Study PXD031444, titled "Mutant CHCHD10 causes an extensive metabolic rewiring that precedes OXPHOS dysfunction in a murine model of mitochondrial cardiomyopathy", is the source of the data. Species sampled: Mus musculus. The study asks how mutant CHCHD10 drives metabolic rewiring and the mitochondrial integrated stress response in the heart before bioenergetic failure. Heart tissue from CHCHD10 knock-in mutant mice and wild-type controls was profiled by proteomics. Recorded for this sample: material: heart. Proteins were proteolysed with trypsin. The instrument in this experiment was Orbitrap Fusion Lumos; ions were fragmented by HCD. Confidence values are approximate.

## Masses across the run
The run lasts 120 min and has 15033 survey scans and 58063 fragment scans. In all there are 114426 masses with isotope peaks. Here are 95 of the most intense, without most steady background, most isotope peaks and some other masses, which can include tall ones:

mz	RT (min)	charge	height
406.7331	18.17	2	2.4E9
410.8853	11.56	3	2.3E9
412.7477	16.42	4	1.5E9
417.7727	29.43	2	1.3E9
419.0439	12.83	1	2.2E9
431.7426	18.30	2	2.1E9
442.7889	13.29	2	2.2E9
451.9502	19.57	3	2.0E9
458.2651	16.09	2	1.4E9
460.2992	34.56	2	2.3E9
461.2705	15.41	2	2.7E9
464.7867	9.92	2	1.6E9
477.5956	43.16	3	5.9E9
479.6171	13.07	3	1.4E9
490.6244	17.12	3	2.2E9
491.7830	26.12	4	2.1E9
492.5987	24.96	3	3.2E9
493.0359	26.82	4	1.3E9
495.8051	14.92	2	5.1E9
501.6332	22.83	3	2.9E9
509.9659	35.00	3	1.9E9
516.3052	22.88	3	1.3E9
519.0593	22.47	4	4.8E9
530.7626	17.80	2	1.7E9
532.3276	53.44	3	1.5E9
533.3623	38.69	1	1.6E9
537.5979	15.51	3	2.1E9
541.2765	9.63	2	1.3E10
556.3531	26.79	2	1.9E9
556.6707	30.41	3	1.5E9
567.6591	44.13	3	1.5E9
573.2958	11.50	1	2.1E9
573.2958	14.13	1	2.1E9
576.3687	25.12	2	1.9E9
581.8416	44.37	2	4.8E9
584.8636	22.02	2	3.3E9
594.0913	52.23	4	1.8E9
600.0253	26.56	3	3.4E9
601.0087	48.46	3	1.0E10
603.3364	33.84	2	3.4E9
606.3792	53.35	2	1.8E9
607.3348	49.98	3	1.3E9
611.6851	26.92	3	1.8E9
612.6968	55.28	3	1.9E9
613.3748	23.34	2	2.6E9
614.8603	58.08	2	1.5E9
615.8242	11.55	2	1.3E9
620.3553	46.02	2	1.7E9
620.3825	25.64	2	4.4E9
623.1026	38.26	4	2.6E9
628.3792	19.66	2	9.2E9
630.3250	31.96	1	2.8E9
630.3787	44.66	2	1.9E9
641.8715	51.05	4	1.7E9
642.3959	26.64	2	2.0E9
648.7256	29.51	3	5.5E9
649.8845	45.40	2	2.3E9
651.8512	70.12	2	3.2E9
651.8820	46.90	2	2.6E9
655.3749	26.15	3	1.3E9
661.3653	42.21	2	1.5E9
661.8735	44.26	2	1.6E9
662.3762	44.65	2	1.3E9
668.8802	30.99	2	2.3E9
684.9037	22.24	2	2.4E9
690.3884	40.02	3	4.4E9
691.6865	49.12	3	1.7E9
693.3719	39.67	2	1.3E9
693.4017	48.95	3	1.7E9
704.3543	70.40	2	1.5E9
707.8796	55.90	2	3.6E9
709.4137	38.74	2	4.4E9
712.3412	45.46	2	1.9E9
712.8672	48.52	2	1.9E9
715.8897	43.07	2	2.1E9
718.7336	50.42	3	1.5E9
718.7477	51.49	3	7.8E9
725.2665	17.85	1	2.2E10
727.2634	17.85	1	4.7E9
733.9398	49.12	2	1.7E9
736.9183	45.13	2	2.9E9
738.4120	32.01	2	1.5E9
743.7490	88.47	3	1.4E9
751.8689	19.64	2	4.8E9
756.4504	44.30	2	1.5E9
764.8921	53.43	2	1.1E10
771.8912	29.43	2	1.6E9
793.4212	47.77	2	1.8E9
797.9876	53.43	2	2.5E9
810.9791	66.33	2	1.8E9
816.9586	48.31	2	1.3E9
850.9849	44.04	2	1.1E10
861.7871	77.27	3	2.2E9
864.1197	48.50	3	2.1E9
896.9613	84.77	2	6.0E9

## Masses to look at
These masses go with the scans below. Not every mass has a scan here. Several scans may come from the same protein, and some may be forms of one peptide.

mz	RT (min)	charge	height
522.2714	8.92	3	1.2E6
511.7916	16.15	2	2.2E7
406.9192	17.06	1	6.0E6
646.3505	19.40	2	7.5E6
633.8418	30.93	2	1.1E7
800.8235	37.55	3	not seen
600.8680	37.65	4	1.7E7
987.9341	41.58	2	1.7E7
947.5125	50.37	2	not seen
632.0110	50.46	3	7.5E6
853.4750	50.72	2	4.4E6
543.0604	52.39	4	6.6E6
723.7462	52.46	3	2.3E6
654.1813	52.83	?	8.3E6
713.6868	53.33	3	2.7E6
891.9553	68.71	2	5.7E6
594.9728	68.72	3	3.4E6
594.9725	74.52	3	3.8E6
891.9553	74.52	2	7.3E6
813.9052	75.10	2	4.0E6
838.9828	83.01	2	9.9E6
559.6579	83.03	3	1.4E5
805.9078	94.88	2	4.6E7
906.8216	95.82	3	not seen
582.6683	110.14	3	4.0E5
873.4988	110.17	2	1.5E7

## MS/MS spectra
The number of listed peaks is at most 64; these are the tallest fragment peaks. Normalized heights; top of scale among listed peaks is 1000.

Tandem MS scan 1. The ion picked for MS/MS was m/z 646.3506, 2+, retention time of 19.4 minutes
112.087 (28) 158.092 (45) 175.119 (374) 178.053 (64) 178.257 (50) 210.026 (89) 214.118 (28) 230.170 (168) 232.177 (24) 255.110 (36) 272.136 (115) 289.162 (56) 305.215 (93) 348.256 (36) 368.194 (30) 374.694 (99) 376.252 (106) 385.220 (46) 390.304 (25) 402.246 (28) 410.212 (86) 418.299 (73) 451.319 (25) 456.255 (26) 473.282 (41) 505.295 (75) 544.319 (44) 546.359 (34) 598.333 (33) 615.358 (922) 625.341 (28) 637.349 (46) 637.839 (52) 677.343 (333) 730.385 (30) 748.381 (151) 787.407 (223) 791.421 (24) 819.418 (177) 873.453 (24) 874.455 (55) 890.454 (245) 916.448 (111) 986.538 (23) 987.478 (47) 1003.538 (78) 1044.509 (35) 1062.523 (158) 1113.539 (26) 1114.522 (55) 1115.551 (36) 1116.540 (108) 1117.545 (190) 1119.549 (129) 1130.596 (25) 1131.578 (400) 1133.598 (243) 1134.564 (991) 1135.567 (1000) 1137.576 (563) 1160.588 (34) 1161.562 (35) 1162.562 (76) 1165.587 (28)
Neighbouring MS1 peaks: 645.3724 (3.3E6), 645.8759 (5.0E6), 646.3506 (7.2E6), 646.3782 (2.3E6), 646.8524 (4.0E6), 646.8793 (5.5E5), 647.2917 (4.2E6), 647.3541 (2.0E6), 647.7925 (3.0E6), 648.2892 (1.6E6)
Peptide matches: {"[TMTpro]-AEGDAAALNR": "very high"}
Source protein: Tropomyosin alpha-4 chain (Tpm4, Q6IRU2)
Interpreted peaks: 175.119 y1; 289.162 y2; 402.246 y3; 473.282 y4; 544.319 y5; 615.358 y6; 730.385 y7; 787.407 y8; 916.448 y9; 376.252 b1; 505.295 b2; 677.343 b4; 748.381 b5; 819.418 b6; 890.454 b7; 1003.538 b8; 158.092 y1-NH3; 272.136 y2-NH3; 385.220 y3-NH3; 456.255 y4-NH3; 598.333 y6-NH3; 348.256 a1; 791.421 a6; 637.349 precursor-H2O++; 637.839 precursor-NH3++; 214.118 int(AAA); 112.087 imm R-NH3; 305.215 whole tag

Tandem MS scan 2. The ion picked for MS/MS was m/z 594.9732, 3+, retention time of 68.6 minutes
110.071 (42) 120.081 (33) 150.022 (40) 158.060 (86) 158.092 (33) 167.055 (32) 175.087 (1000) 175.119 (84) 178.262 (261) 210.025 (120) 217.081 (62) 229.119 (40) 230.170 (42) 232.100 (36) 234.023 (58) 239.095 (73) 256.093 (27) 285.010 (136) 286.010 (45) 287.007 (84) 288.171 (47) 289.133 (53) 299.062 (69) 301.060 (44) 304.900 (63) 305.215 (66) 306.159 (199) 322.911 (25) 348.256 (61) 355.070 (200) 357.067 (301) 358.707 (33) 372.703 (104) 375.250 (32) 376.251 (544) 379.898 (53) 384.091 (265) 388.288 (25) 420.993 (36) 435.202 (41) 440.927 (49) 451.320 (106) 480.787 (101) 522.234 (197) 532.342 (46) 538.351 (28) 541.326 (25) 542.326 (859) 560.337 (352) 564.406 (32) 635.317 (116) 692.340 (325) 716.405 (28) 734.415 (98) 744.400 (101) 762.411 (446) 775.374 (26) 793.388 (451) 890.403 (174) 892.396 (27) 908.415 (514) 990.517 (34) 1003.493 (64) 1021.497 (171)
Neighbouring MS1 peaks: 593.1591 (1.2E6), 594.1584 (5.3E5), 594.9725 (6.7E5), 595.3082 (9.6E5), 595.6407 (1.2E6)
Peptide matches: {"[TMTpro]-APSW[Oxidation]IDTGLSEMR": "high"}
Source protein: Alpha-crystallin B chain (Cryab, P23927)
Interpreted peaks: 175.119 y1; 306.159 y2; 435.202 y3; 522.234 y4; 635.317 y5; 692.340 y6; 793.388 y7; 908.415 y8; 1021.497 y9; 376.251 b1; 560.337 b3; 762.411 b4; 990.517 b6; 158.092 y1-NH3; 289.133 y2-NH3; 775.374 y7-H2O; 890.403 y8-H2O; 1003.493 y9-H2O; 542.326 b3-H2O; 744.400 b4-H2O; 348.256 a1; 532.342 a3; 734.415 a4; 217.081 int(DT); 229.119 int(ID); 305.215 whole tag

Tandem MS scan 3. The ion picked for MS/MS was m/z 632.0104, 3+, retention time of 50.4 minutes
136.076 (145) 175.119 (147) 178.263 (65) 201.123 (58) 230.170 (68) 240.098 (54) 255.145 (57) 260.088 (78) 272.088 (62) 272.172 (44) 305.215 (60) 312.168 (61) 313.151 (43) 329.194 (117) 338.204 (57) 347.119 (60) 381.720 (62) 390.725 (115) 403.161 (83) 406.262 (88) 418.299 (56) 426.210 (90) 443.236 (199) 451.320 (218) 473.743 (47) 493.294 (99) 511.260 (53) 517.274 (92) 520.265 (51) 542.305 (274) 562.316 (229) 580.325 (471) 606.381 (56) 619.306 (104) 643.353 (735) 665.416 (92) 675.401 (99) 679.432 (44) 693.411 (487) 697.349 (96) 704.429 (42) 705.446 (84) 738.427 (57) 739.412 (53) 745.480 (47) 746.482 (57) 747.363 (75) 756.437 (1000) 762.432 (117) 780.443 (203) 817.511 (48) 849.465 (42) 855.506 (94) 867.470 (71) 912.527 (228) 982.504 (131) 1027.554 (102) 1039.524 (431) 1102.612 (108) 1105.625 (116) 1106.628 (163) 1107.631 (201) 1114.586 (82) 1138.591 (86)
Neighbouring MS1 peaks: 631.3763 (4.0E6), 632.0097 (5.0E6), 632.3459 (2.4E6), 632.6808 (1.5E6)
Peptide matches: {"[TMTpro]-TSSLSSDGVLTVNGPR": "very high"}
Source protein: Alpha-crystallin B chain (Cryab, P23927)
Interpreted peaks: 175.119 y1; 272.172 y2; 329.194 y3; 443.236 y4; 542.305 y5; 643.353 y6; 756.437 y7; 855.506 y8; 912.527 y9; 1027.554 y10; 1114.586 y11; 406.262 b1; 493.294 b2; 580.325 b3; 693.411 b4; 780.443 b5; 867.470 b6; 982.504 b7; 1039.524 b8; 1138.591 b9; 255.145 y2-NH3; 312.168 y3-NH3; 426.210 y4-NH3; 738.427 y7-H2O; 739.412 y7-NH3; 562.316 b3-H2O; 675.401 b4-H2O; 762.432 b5-H2O; 849.465 b6-H2O; 665.416 a4; 201.123 int(SL); 260.088 int(SDG); 347.119 int(SSDG); 305.215 whole tag

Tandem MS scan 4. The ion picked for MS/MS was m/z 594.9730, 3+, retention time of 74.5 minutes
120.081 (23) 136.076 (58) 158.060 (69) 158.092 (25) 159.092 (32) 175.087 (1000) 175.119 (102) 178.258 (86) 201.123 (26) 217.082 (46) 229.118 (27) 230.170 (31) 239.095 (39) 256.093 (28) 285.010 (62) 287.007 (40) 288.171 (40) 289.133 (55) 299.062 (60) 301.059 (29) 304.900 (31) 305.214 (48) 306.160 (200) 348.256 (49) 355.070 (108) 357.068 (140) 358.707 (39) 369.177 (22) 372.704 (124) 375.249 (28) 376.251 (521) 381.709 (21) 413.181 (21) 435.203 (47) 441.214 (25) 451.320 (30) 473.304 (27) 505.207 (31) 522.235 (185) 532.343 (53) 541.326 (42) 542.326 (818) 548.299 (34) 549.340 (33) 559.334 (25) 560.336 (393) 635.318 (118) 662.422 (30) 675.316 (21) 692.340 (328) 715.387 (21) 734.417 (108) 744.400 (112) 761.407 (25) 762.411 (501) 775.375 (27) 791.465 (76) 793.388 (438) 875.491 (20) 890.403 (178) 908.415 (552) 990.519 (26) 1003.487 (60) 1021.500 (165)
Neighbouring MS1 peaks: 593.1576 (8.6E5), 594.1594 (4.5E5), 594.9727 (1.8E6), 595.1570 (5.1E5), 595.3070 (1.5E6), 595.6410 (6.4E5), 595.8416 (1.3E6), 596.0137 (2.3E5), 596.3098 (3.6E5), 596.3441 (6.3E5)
Same precursor as scan 2, but 6 min later. Recurring here: scan 2's y2, y3, y4, y5, y6, y7, y8 and y9.
Peptide matches: {"[TMTpro]-APSW[Oxidation]IDTGLSEMR": "high"}
Source protein: Alpha-crystallin B chain (Cryab, P23927)
Interpreted peaks: 175.119 y1; 306.160 y2; 435.203 y3; 522.235 y4; 635.318 y5; 692.340 y6; 793.388 y7; 908.415 y8; 1021.500 y9; 376.251 b1; 473.304 b2; 560.336 b3; 762.411 b4; 875.491 b5; 990.519 b6; 158.092 y1-NH3; 289.133 y2-NH3; 505.207 y4-NH3; 675.316 y6-NH3; 775.375 y7-H2O; 890.403 y8-H2O; 1003.487 y9-H2O; 542.326 b3-H2O; 744.400 b4-H2O; 348.256 a1; 532.343 a3; 734.417 a4; 201.123 int(LS); 217.082 int(DT); 229.118 int(ID); 159.092 imm W; 305.214 whole tag

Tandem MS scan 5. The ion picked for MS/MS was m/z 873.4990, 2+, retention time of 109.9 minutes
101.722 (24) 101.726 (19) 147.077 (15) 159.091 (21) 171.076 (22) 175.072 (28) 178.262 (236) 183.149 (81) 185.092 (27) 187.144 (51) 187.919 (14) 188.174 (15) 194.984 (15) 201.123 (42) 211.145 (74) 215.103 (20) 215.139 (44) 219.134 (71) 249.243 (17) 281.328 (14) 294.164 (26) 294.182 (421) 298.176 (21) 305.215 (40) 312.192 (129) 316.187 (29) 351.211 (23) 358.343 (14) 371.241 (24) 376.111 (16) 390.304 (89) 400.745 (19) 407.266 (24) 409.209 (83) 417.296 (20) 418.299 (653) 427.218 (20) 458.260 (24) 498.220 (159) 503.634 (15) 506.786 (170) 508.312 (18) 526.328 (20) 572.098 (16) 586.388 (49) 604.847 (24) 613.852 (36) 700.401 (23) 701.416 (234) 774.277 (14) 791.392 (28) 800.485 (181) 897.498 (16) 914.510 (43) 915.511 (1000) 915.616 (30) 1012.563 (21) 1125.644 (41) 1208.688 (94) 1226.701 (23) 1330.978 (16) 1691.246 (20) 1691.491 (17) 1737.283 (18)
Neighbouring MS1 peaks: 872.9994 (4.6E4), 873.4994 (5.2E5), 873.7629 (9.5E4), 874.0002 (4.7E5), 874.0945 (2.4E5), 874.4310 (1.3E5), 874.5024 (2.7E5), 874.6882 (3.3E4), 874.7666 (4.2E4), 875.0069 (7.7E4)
Peptide matches: {"[TMTpro]-IPADVDPLTITSSL": "very high"}
Source protein: Alpha-crystallin B chain (Cryab, P23927)
Interpreted peaks: 219.134 y2; 418.299 b1; 586.388 b3; 701.416 b4; 800.485 b5; 915.511 b6; 1012.563 b7; 1125.644 b8; 1226.701 b9; 201.123 y2-H2O; 897.498 b6-H2O; 1208.688 b9-H2O; 390.304 a1; 147.077 int(SS-CO); 175.072 int(SS); 183.149 int(PL-CO); 187.144 int(LT-CO); 211.145 int(PL); 215.103 int(DV); 215.139 int(LT); 294.182 int(PLT-H2O); 298.176 int(TIT-H2O); 312.192 int(PLT); 316.187 int(TIT); 427.218 int(DPLT); 498.220 int(PADVD); 305.215 whole tag

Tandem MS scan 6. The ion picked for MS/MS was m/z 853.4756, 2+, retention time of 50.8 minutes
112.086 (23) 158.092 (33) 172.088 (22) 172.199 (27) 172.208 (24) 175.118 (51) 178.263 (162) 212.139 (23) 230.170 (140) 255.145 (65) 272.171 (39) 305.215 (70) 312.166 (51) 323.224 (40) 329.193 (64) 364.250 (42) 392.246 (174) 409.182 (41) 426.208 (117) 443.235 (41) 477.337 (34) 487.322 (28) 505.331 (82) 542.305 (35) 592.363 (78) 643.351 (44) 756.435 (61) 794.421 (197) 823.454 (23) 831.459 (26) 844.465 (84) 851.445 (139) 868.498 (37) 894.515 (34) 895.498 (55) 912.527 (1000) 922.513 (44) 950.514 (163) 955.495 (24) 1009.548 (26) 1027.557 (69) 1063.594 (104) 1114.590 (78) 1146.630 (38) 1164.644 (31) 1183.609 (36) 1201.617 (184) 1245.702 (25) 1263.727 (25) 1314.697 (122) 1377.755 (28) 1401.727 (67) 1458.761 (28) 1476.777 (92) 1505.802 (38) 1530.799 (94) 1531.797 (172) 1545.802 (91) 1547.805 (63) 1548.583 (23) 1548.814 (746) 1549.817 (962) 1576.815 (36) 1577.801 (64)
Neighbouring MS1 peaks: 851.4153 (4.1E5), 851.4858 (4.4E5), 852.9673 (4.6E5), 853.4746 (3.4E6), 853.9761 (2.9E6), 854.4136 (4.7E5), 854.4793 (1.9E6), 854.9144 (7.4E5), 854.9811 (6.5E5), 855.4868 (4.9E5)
Relative to scan 3, the neutral mass is about 188.07 Da lighter. Shared peaks include that scan's y3, y4, y5, y6, y7, y9, y10 and y11. Shifted by that mass: that scan's b3 to 392.246 (b1 here), b4 to 505.331 (b2 here), b5 to 592.363 (b3 here), b7 to 794.421 (b5 here), b8 to 851.445 (b6 here).
Peptide matches: {"[TMTpro]-SLSSDGVLTVNGPR": "very high"}
Source protein: Alpha-crystallin B chain (Cryab, P23927)
Interpreted peaks: 175.118 y1; 272.171 y2; 329.193 y3; 443.235 y4; 542.305 y5; 643.351 y6; 756.435 y7; 912.527 y9; 1027.557 y10; 1114.590 y11; 1201.617 y12; 1314.697 y13; 392.246 b1; 505.331 b2; 592.363 b3; 794.421 b5; 851.445 b6; 950.514 b7; 1063.594 b8; 1164.644 b9; 1377.755 b11; 158.092 y1-NH3; 255.145 y2-NH3; 312.166 y3-NH3; 426.208 y4-NH3; 894.515 y9-H2O; 895.498 y9-NH3; 1009.548 y10-H2O; 1183.609 y12-H2O; 487.322 b2-H2O; 1146.630 b9-H2O; 1245.702 b10-H2O; 364.250 a1; 477.337 a2; 823.454 a6; 922.513 a7; 844.465 precursor-H2O++; 112.086 imm R-NH3; 305.215 whole tag

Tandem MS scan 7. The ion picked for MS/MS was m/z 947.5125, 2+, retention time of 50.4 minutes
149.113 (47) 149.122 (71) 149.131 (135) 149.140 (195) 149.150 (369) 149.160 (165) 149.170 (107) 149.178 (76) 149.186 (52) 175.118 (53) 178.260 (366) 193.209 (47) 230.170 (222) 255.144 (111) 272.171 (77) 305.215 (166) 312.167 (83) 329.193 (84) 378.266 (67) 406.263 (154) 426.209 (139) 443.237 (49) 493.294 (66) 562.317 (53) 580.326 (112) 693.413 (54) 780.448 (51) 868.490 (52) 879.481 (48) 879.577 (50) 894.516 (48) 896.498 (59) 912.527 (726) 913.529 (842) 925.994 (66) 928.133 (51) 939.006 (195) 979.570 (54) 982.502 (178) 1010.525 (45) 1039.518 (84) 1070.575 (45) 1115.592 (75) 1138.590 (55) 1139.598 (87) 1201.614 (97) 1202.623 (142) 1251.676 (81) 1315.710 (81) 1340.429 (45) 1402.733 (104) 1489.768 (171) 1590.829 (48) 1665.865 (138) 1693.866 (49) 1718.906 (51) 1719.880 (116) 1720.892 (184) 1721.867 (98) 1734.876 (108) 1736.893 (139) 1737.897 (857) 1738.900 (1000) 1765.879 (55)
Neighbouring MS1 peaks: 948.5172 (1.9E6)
The same neutral mass as scan 3, in a different charge state and at about the same time. Shared peaks include that scan's b7, b8, b9, y1, y2, y3, y4 and y9.
Peptide matches: {"[TMTpro]-TSSLSSDGVLTVNGPR": "very high"}
Source protein: Alpha-crystallin B chain (Cryab, P23927)
Interpreted peaks: 175.118 y1; 272.171 y2; 329.193 y3; 443.237 y4; 912.527 y9; 1201.614 y12; 406.263 b1; 493.294 b2; 580.326 b3; 693.413 b4; 780.448 b5; 982.502 b7; 1039.518 b8; 1138.590 b9; 1251.676 b10; 255.144 y2-NH3; 312.167 y3-NH3; 426.209 y4-NH3; 894.516 y9-H2O; 1010.525 y10-NH3; 562.317 b3-H2O; 378.266 a1; 939.006 precursor-NH3++; 305.215 whole tag; 913.529 y9 13C; 1202.623 y12 13C

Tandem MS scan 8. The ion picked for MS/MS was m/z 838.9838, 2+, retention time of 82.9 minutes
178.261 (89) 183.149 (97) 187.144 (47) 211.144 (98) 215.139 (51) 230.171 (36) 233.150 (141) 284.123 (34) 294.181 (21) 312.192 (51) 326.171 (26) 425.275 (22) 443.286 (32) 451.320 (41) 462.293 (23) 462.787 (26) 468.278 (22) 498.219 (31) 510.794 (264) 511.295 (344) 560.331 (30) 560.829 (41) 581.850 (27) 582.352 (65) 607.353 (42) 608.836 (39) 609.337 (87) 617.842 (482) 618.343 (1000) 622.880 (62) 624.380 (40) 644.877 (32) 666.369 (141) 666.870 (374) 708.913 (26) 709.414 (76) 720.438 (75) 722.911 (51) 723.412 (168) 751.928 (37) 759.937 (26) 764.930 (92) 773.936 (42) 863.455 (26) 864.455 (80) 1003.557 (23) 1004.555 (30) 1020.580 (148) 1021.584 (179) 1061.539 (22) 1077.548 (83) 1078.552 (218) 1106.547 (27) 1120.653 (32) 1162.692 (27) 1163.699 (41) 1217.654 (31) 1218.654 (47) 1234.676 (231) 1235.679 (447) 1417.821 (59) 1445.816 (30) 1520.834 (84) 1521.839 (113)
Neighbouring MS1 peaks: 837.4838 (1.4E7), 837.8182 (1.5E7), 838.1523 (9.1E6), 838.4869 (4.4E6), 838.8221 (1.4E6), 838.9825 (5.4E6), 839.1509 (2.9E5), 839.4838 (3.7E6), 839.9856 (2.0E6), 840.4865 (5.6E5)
Peptide matches: {"[TMTpro]-YRIPADVDPLTI": "very high"}
Source protein: Alpha-crystallin B chain (Cryab, P23927)
Interpreted peaks: 233.150 y2; 443.286 y4; 468.278 b1; 624.380 b2; 1020.580 b6; 510.794 b6++; 560.331 b7++; 1234.676 b8; 617.842 b8++; 666.369 b9++; 722.911 b10++; 215.139 y2-H2O; 425.275 y4-H2O; 607.353 b2-NH3; 720.438 b3-NH3; 1003.557 b6-NH3; 1217.654 b8-NH3; 608.836 b8-H2O++; 284.123 int(PAD); 294.181 int(PLT-H2O); 312.192 int(PLT); 326.171 int(DPL); 498.219 int(PADVD); 560.829 b7++ 13C; 1021.584 b6 13C

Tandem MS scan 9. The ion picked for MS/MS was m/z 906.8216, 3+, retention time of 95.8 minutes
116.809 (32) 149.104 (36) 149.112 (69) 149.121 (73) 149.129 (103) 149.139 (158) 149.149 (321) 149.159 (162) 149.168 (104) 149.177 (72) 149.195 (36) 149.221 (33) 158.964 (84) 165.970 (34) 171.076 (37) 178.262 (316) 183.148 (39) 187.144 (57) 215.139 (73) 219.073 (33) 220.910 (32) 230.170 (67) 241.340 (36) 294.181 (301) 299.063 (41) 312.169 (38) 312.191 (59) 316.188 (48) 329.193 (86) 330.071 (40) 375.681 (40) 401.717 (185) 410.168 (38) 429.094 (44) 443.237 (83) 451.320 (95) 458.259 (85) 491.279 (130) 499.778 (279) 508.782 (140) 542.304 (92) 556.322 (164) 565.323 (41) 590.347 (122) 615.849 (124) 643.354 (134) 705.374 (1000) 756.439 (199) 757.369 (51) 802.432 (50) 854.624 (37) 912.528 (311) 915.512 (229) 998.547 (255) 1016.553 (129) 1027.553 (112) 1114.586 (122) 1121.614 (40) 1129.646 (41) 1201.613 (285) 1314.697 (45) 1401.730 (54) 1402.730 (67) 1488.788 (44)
Against scan 7, the neutral mass is about 824.43 Da heavier. The peaks in common include scan 7's y3, y4, y9 and y12.
Peptide matches: {"[TMTpro]-ADVDPLTITSSLSSDGVLTVNGPR": "very high"}
Source protein: Alpha-crystallin B chain (Cryab, P23927)
Interpreted peaks: 329.193 y3; 443.237 y4; 542.304 y5; 643.354 y6; 756.439 y7; 912.528 y9; 1027.553 y10; 1114.586 y11; 1201.613 y12; 1314.697 y13; 1401.730 y14; 491.279 b2; 590.347 b3; 705.374 b4; 802.432 b5; 915.512 b6; 1016.553 b7; 1129.646 b8; 312.169 y3-NH3; 998.547 b7-H2O; 187.144 int(LT-CO); 215.139 int(LT); 294.181 int(PLT-H2O); 312.191 int(PLT); 316.188 int(TIT); 1402.730 y14 13C

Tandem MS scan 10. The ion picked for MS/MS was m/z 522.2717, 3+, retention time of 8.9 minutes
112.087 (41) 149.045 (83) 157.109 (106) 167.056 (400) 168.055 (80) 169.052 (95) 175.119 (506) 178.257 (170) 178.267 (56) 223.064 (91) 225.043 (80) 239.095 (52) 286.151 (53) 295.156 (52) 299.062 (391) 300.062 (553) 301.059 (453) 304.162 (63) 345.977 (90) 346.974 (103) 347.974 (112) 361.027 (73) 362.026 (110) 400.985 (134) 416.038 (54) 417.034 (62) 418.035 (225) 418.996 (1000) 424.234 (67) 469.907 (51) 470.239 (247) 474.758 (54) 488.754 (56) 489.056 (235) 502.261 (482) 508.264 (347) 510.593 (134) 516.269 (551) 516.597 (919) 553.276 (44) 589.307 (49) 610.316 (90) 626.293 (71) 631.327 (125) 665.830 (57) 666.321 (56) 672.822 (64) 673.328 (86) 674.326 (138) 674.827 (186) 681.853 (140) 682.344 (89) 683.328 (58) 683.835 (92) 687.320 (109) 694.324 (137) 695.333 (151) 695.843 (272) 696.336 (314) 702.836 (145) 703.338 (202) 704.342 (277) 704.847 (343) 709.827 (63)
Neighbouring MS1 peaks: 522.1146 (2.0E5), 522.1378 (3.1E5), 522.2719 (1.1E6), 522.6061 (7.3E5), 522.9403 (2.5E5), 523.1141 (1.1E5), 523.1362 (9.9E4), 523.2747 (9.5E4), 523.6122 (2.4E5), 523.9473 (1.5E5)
Peptide matches: {"[TMTpro]-QREEEERER": "high"}
Source protein: Golgi resident protein GCP60 (Acbd3, Q8BMP6)
Interpreted peaks: 175.119 y1; 304.162 y2; 589.307 y4; 295.156 y4++; 424.234 b4++; 488.754 b5++; 553.276 b6++; 631.327 b7++; 695.843 b8++; 157.109 y1-H2O; 286.151 y2-H2O; 516.269 precursor-H2O+++; 516.597 precursor-NH3+++; 112.087 imm R-NH3

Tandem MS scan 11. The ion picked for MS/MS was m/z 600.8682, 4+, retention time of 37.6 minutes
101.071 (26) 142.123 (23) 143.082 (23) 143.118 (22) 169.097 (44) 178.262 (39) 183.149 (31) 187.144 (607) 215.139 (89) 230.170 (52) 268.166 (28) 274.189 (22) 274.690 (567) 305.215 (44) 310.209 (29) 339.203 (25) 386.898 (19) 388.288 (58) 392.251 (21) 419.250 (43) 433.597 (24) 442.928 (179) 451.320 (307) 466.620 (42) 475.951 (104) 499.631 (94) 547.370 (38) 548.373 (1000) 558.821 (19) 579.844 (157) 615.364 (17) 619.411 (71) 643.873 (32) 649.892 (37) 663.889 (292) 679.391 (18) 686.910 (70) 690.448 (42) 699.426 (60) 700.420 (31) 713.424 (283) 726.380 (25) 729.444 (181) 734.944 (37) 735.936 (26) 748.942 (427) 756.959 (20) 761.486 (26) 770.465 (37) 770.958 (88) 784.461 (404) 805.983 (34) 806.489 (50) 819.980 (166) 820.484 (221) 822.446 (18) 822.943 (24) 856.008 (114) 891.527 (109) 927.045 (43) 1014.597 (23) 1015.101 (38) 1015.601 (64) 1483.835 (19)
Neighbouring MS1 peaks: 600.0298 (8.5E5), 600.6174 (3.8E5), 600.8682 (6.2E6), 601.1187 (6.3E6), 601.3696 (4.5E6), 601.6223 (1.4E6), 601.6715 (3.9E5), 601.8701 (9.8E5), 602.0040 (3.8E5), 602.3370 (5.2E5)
Peptide matches: {"TIPITREEK[TMTpro]PAVAAAPK[TMTpro]": "very high"}
Source protein: Alpha-crystallin B chain (Cryab, P23927)
Interpreted peaks: 451.320 y1; 548.373 y2; 274.690 y2++; 619.411 y3; 310.209 y3++; 690.448 y4; 761.486 y5; 729.444 y15+++; 215.139 b2; 686.910 b9++; 770.958 b11++; 820.484 b12++; 856.008 b13++; 891.527 b14++; 927.045 b15++; 187.144 a2; 143.082 int(AA); 169.097 int(PA); 268.166 int(PAV); 339.203 int(PAVA); 726.380 int(PITREE); 305.215 whole tag

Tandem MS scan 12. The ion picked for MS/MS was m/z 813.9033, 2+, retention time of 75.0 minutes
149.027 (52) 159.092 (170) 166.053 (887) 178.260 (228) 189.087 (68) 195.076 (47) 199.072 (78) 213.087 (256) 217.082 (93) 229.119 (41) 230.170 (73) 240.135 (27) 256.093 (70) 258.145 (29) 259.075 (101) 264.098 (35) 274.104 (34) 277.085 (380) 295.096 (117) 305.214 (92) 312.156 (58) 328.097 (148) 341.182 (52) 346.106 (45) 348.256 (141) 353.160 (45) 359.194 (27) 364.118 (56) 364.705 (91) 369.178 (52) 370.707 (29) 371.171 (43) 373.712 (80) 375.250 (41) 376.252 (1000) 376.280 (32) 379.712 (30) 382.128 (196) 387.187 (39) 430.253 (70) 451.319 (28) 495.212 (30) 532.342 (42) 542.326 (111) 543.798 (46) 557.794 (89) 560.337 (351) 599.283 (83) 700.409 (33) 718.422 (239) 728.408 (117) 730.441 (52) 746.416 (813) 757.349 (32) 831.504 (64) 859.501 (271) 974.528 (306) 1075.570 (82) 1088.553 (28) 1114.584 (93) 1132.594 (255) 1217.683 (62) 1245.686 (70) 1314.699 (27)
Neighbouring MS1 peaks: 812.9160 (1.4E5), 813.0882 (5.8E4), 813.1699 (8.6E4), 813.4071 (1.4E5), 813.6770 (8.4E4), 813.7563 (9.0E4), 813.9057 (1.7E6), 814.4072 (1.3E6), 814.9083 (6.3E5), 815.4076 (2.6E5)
Peptide matches: {"[TMTpro]-APSWIDTGLSEM[Oxidation]": "very high"}
Source protein: Alpha-crystallin B chain (Cryab, P23927)
Interpreted peaks: 166.053 y1; 295.096 y2; 382.128 y3; 495.212 y4; 376.252 b1; 560.337 b3; 746.416 b4; 859.501 b5; 974.528 b6; 1075.570 b7; 1132.594 b8; 1245.686 b9; 277.085 y2-H2O; 364.118 y3-H2O; 542.326 b3-H2O; 728.408 b4-H2O; 1114.584 b8-H2O; 1314.699 b10-H2O; 348.256 a1; 532.342 a3; 718.422 a4; 831.504 a5; 1217.683 a9; 189.087 int(DT-CO); 199.072 int(DT-H2O); 217.082 int(DT); 229.119 int(ID); 240.135 int(GLS-H2O); 256.093 int(DTG-H2O); 258.145 int(GLS); 274.104 int(DTG); 353.160 int(PSW-H2O); 359.194 int(TGLS); 371.171 int(PSW); 387.187 int(IDTG); 599.283 int(PSWID); 159.092 imm W; 305.214 whole tag

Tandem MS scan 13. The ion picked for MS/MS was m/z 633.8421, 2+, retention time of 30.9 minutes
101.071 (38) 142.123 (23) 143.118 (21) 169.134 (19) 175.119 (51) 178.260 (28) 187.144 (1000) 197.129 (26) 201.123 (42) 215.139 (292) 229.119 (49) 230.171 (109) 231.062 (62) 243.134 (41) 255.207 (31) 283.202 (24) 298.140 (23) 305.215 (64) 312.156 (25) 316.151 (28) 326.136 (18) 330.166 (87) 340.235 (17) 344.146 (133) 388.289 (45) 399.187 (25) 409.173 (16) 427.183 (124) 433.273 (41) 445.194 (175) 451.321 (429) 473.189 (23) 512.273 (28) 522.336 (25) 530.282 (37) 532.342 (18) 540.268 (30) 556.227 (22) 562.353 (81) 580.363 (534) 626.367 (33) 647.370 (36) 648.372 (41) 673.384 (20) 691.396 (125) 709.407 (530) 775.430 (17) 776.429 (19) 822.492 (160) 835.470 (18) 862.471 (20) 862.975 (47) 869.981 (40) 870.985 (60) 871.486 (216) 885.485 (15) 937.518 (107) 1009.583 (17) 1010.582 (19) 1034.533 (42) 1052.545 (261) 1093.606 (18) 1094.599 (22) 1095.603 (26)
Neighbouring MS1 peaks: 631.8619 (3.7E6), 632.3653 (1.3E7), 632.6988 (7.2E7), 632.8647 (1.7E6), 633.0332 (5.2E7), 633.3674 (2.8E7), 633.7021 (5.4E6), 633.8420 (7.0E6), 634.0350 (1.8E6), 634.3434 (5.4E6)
Peptide matches: {"TIDDLEEK[TMTpro]": "very high"}
Source protein: Tropomyosin alpha-4 chain (Tpm4, Q6IRU2)
Interpreted peaks: 451.321 y1; 580.363 y2; 709.407 y3; 822.492 y4; 937.518 y5; 1052.545 y6; 215.139 b2; 330.166 b3; 445.194 b4; 562.353 y2-H2O; 691.396 y3-H2O; 1034.533 y6-H2O; 197.129 b2-H2O; 312.156 b3-H2O; 427.183 b4-H2O; 540.268 b5-H2O; 187.144 a2; 201.123 int(ID-CO); 229.119 int(ID); 231.062 int(DD); 243.134 int(LE); 344.146 int(IDD); 473.189 int(DDLE); 305.215 whole tag

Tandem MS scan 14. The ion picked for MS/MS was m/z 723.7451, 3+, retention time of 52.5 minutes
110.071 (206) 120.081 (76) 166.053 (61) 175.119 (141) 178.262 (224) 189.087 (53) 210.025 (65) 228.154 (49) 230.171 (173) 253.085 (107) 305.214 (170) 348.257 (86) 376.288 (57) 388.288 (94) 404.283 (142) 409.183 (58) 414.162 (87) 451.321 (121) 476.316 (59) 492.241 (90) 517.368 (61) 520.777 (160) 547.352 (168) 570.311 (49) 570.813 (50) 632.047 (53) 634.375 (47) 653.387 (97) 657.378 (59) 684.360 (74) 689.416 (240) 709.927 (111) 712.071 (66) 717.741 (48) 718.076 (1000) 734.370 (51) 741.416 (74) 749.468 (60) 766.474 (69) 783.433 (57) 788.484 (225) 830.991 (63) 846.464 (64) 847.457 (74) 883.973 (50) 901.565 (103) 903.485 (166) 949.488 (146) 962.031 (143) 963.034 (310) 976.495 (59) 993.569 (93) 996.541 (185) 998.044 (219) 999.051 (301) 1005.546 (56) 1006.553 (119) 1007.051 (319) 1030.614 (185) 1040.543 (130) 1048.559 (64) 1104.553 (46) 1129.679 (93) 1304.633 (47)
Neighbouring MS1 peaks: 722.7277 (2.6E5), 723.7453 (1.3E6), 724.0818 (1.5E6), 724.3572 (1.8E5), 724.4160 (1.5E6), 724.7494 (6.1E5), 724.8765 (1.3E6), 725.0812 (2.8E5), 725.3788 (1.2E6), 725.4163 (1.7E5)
Peptide matches: {"[TMTpro]-VLGDVIEVHGK[TMTpro]HEE": "very high"}
Source protein: Alpha-crystallin B chain (Cryab, P23927)
Interpreted peaks: 414.162 y3; 846.464 y4; 903.485 y5; 1040.543 y6; 520.777 y6++; 570.311 y7++; 404.283 b1; 517.368 b2; 689.416 b4; 788.484 b5; 901.565 b6; 1030.614 b7; 1129.679 b8; 376.288 a1; 717.741 precursor-H2O+++; 718.076 precursor-NH3+++; 110.071 imm H; 305.214 whole tag; 570.813 y7++ 13C

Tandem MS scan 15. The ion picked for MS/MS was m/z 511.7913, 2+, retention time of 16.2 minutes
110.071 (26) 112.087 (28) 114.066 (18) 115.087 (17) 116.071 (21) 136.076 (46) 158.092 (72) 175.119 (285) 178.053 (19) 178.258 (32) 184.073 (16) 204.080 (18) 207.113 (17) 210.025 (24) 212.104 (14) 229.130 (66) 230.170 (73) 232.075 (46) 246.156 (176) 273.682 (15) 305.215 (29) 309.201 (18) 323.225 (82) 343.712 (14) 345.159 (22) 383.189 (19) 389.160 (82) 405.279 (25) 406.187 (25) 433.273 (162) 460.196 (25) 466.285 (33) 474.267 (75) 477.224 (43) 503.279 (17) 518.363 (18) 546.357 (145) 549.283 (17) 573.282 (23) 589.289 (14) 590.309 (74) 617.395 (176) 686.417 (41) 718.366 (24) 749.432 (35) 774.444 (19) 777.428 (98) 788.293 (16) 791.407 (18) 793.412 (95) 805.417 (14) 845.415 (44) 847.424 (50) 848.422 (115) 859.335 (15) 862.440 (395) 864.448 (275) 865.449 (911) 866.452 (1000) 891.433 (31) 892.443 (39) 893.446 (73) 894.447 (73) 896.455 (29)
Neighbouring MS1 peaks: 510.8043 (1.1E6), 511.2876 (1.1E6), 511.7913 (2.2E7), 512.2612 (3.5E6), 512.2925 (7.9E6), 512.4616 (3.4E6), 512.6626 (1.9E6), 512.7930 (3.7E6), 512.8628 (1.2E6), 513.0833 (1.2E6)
Peptide matches: {"[TMTpro]-GALAC[Carbamidomethyl]AR": "very high"}
Source protein: Programmed cell death protein 2 (Pdcd2, P46718)
Interpreted peaks: 175.119 y1; 246.156 y2; 406.187 y3; 477.224 y4; 590.309 y5; 433.273 b2; 546.357 b3; 617.395 b4; 777.428 b5; 158.092 y1-NH3; 229.130 y2-NH3; 389.160 y3-NH3; 460.196 y4-NH3; 573.282 y5-NH3; 405.279 a2; 518.363 a3; 749.432 a5; 503.279 precursor-NH3++; 345.159 int(LAC[Carbamidomethyl]); 112.087 imm R-NH3; 305.215 whole tag

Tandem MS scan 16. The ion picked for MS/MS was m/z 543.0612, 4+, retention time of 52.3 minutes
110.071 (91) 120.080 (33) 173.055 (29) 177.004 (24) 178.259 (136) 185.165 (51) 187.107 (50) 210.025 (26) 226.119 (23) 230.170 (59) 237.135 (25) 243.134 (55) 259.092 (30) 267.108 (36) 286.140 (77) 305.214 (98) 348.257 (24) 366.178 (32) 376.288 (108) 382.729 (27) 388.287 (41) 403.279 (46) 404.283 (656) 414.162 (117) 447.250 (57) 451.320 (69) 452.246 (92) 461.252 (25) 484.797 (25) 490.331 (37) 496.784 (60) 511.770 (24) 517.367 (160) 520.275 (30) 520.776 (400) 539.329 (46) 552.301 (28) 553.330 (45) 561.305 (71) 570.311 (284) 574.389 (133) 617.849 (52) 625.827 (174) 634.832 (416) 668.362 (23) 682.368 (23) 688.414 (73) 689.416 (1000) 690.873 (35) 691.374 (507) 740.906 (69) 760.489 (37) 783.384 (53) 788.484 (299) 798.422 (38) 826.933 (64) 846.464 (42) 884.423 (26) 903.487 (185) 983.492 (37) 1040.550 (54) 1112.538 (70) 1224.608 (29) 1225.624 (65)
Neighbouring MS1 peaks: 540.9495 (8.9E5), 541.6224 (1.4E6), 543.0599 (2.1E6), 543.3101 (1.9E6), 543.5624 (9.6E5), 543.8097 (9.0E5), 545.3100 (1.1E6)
The same neutral mass as scan 14, in a different charge state and at about the same time. Recurring here: that scan's b4, b5, y3, y4, y5, y6, y6++ and y7++.
Peptide matches: {"[TMTpro]-VLGDVIEVHGK[TMTpro]HEE": "very high"}
Source protein: Alpha-crystallin B chain (Cryab, P23927)
Interpreted peaks: 414.162 y3; 846.464 y4; 903.487 y5; 452.246 y5++; 1040.550 y6; 520.776 y6++; 570.311 y7++; 634.832 y8++; 691.374 y9++; 461.252 y9+++; 740.906 y10++; 798.422 y11++; 826.933 y12++; 404.283 b1; 517.367 b2; 574.389 b3; 689.416 b4; 788.484 b5; 259.092 y2-H2O; 511.770 y6-H2O++; 561.305 y7-H2O++; 625.827 y8-H2O++; 682.368 y9-H2O++; 376.288 a1; 760.489 a5; 173.055 int(GD); 237.135 int(VH); 243.134 int(IE); 267.108 int(HE); 286.140 int(LGD); 366.178 int(EVH); 490.331 int(GK[TMTpro]); 110.071 imm H; 305.214 whole tag

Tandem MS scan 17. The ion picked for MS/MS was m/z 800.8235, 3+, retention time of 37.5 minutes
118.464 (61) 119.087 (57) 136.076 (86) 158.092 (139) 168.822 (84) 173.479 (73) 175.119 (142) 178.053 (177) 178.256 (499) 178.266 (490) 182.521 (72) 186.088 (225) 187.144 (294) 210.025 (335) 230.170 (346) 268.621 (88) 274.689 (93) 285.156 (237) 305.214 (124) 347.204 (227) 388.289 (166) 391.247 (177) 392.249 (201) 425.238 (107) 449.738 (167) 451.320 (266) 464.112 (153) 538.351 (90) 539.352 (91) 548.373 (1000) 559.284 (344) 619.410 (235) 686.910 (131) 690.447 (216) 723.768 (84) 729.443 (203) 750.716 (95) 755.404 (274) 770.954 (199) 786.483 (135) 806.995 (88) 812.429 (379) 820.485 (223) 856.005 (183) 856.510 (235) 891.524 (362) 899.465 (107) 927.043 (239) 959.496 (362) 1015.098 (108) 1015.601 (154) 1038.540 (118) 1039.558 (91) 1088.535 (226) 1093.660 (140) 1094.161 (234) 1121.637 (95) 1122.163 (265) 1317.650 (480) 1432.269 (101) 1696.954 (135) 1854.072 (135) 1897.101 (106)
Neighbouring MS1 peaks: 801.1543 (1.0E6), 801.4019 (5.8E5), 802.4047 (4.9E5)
The same neutral mass as scan 11, at another charge and at about the same time. Recurring here: scan 11's b14++, b15++, y1, y2, y2++, y3, y4 and y15+++.
Peptide matches: {"TIPITREEK[TMTpro]PAVAAAPK[TMTpro]": "very high"}
Source protein: Alpha-crystallin B chain (Cryab, P23927)
Interpreted peaks: 451.320 y1; 548.373 y2; 274.689 y2++; 619.410 y3; 690.447 y4; 1093.660 y15++; 729.443 y15+++; 686.910 b9++; 770.954 b11++; 820.485 b12++; 856.005 b13++; 891.524 b14++; 927.043 b15++; 187.144 a2; 305.214 whole tag; 856.510 b13++ 13C; 1094.161 y15++ 13C

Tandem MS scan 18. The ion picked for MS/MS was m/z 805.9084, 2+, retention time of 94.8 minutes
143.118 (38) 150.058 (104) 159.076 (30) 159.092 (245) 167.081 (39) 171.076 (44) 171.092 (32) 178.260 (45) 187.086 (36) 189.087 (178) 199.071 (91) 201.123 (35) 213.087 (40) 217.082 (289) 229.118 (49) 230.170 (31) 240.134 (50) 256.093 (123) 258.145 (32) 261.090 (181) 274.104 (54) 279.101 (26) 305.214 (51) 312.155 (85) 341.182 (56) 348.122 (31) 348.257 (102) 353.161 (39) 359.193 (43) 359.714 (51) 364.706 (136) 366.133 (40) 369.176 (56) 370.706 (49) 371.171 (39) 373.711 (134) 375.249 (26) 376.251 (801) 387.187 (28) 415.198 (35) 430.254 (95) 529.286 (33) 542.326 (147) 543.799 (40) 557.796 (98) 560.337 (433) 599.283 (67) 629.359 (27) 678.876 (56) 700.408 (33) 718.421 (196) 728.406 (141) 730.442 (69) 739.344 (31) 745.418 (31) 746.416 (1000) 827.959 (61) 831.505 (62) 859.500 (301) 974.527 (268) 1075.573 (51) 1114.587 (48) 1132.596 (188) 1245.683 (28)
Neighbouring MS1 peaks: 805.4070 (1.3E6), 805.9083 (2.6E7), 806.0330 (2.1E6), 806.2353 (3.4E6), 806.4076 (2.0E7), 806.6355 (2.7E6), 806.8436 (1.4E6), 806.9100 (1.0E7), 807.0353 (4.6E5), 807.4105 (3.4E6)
Compared with scan 12, the neutral mass is about 15.99 Da lighter. Shared peaks include that scan's b1, b3, b4, b5, b6, b7, b8 and b9. Shifted by that mass: that scan's y1 to 150.058, y2 to 279.101, y3 to 366.133.
Peptide matches: {"[TMTpro]-APSWIDTGLSEM": "very high"}
Source protein: Alpha-crystallin B chain (Cryab, P23927)
Interpreted peaks: 150.058 y1; 279.101 y2; 366.133 y3; 376.251 b1; 560.337 b3; 746.416 b4; 859.500 b5; 974.527 b6; 1075.573 b7; 1132.596 b8; 1245.683 b9; 261.090 y2-H2O; 348.122 y3-H2O; 542.326 b3-H2O; 728.406 b4-H2O; 1114.587 b8-H2O; 348.257 a1; 718.421 a4; 831.505 a5; 159.076 int(TG); 189.087 int(DT-CO); 199.071 int(DT-H2O); 201.123 int(LS); 217.082 int(DT); 229.118 int(ID); 240.134 int(GLS-H2O); 256.093 int(DTG-H2O); 258.145 int(GLS); 274.104 int(DTG); 353.161 int(PSW-H2O); 359.193 int(TGLS); 371.171 int(PSW); 387.187 int(IDTG); 415.198 int(WID); 599.283 int(PSWID); 159.092 imm W; 305.214 whole tag

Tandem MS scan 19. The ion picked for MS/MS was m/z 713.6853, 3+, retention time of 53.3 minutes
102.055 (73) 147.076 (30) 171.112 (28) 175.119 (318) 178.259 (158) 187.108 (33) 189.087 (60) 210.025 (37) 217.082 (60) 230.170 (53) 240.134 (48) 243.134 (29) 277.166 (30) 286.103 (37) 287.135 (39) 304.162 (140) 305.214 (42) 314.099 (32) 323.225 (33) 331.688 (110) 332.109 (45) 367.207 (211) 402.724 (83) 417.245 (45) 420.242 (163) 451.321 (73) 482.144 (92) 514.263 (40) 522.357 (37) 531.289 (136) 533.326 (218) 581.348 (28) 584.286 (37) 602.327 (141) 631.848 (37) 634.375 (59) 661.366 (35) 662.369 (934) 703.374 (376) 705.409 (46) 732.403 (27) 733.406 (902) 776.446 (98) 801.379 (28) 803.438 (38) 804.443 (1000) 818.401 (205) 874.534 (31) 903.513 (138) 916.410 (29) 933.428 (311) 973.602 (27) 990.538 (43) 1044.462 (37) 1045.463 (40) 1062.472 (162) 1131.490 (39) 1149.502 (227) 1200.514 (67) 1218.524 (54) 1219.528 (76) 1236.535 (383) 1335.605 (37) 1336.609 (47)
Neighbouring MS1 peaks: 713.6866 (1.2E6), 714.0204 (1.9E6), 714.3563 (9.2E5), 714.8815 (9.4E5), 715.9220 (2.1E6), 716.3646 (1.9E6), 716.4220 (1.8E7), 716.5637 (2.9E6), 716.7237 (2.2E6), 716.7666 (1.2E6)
Peptide matches: {"[TMTpro]-DLEAAVSSEDDTANLER": "very high"}
Source protein: Immunity-related GTPase family M protein 3 (Igtp, Q9DCE9)
Interpreted peaks: 175.119 y1; 304.162 y2; 417.245 y3; 531.289 y4; 602.327 y5; 703.374 y6; 818.401 y7; 933.428 y8; 1062.472 y9; 1149.502 y10; 1236.535 y11; 1335.605 y12; 420.242 b1; 533.326 b2; 662.369 b3; 733.406 b4; 804.443 b5; 903.513 b6; 990.538 b7; 287.135 y2-NH3; 514.263 y4-NH3; 801.379 y7-NH3; 916.410 y8-NH3; 1044.462 y9-H2O; 1131.490 y10-H2O; 1218.524 y11-H2O; 634.375 a3; 705.409 a4; 776.446 a5; 171.112 int(AV); 187.108 int(VS); 189.087 int(SE-CO); 217.082 int(SE); 243.134 int(LE); 314.099 int(SED-H2O); 332.109 int(SED); 102.055 imm E; 305.214 whole tag; 1045.463 y9-H2O 13C; 1219.528 y11-H2O 13C; 1336.609 y12 13C

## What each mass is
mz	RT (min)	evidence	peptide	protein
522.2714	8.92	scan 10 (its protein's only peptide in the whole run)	[TMTpro]-QREEEERER	Acbd3 (rests on one peptide)
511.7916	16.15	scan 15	[TMTpro]-GALAC[Carbamidomethyl]AR	Pdcd2
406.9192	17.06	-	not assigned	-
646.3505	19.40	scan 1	[TMTpro]-AEGDAAALNR	Tpm4
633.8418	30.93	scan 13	TIDDLEEK[TMTpro]	Tpm4
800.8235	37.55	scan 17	TIPITREEK[TMTpro]PAVAAAPK[TMTpro]	Cryab
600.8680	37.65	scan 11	TIPITREEK[TMTpro]PAVAAAPK[TMTpro]	Cryab
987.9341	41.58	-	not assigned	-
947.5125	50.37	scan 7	[TMTpro]-TSSLSSDGVLTVNGPR	Cryab
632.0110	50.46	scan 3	[TMTpro]-TSSLSSDGVLTVNGPR	Cryab
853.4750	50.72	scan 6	[TMTpro]-SLSSDGVLTVNGPR	Cryab
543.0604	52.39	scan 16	[TMTpro]-VLGDVIEVHGK[TMTpro]HEE	Cryab
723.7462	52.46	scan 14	[TMTpro]-VLGDVIEVHGK[TMTpro]HEE	Cryab
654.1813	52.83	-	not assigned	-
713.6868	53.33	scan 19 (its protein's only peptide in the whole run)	[TMTpro]-DLEAAVSSEDDTANLER	Igtp (rests on one peptide)
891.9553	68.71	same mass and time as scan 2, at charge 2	[TMTpro]-APSW[Oxidation]IDTGLSEMR	Cryab
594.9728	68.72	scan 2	[TMTpro]-APSW[Oxidation]IDTGLSEMR	Cryab
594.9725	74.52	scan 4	[TMTpro]-APSW[Oxidation]IDTGLSEMR	Cryab
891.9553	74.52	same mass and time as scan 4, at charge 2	[TMTpro]-APSW[Oxidation]IDTGLSEMR	Cryab
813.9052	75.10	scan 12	[TMTpro]-APSWIDTGLSEM[Oxidation]	Cryab
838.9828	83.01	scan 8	[TMTpro]-YRIPADVDPLTI	Cryab
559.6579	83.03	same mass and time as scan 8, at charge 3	[TMTpro]-YRIPADVDPLTI	Cryab
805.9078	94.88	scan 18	[TMTpro]-APSWIDTGLSEM	Cryab
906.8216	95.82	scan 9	[TMTpro]-ADVDPLTITSSLSSDGVLTVNGPR	Cryab
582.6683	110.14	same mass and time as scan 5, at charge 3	[TMTpro]-IPADVDPLTITSSL	Cryab
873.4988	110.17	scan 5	[TMTpro]-IPADVDPLTITSSL	Cryab

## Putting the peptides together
- Scans 1 and 13: 2 peptides of Tropomyosin alpha-4 chain (Tpm4, Q6IRU2). These scans cover residues 45-54 and 216-223 of its 248 residues.
- Scans 2, 3, 4, 5, 6, 7, 8, 9, 11, 12, 14, 16, 17 and 18: 9 peptides of Alpha-crystallin B chain (Cryab, P23927). These scans cover residues 57-69, 93-106, 122-149 and 158-174 of its 175 residues.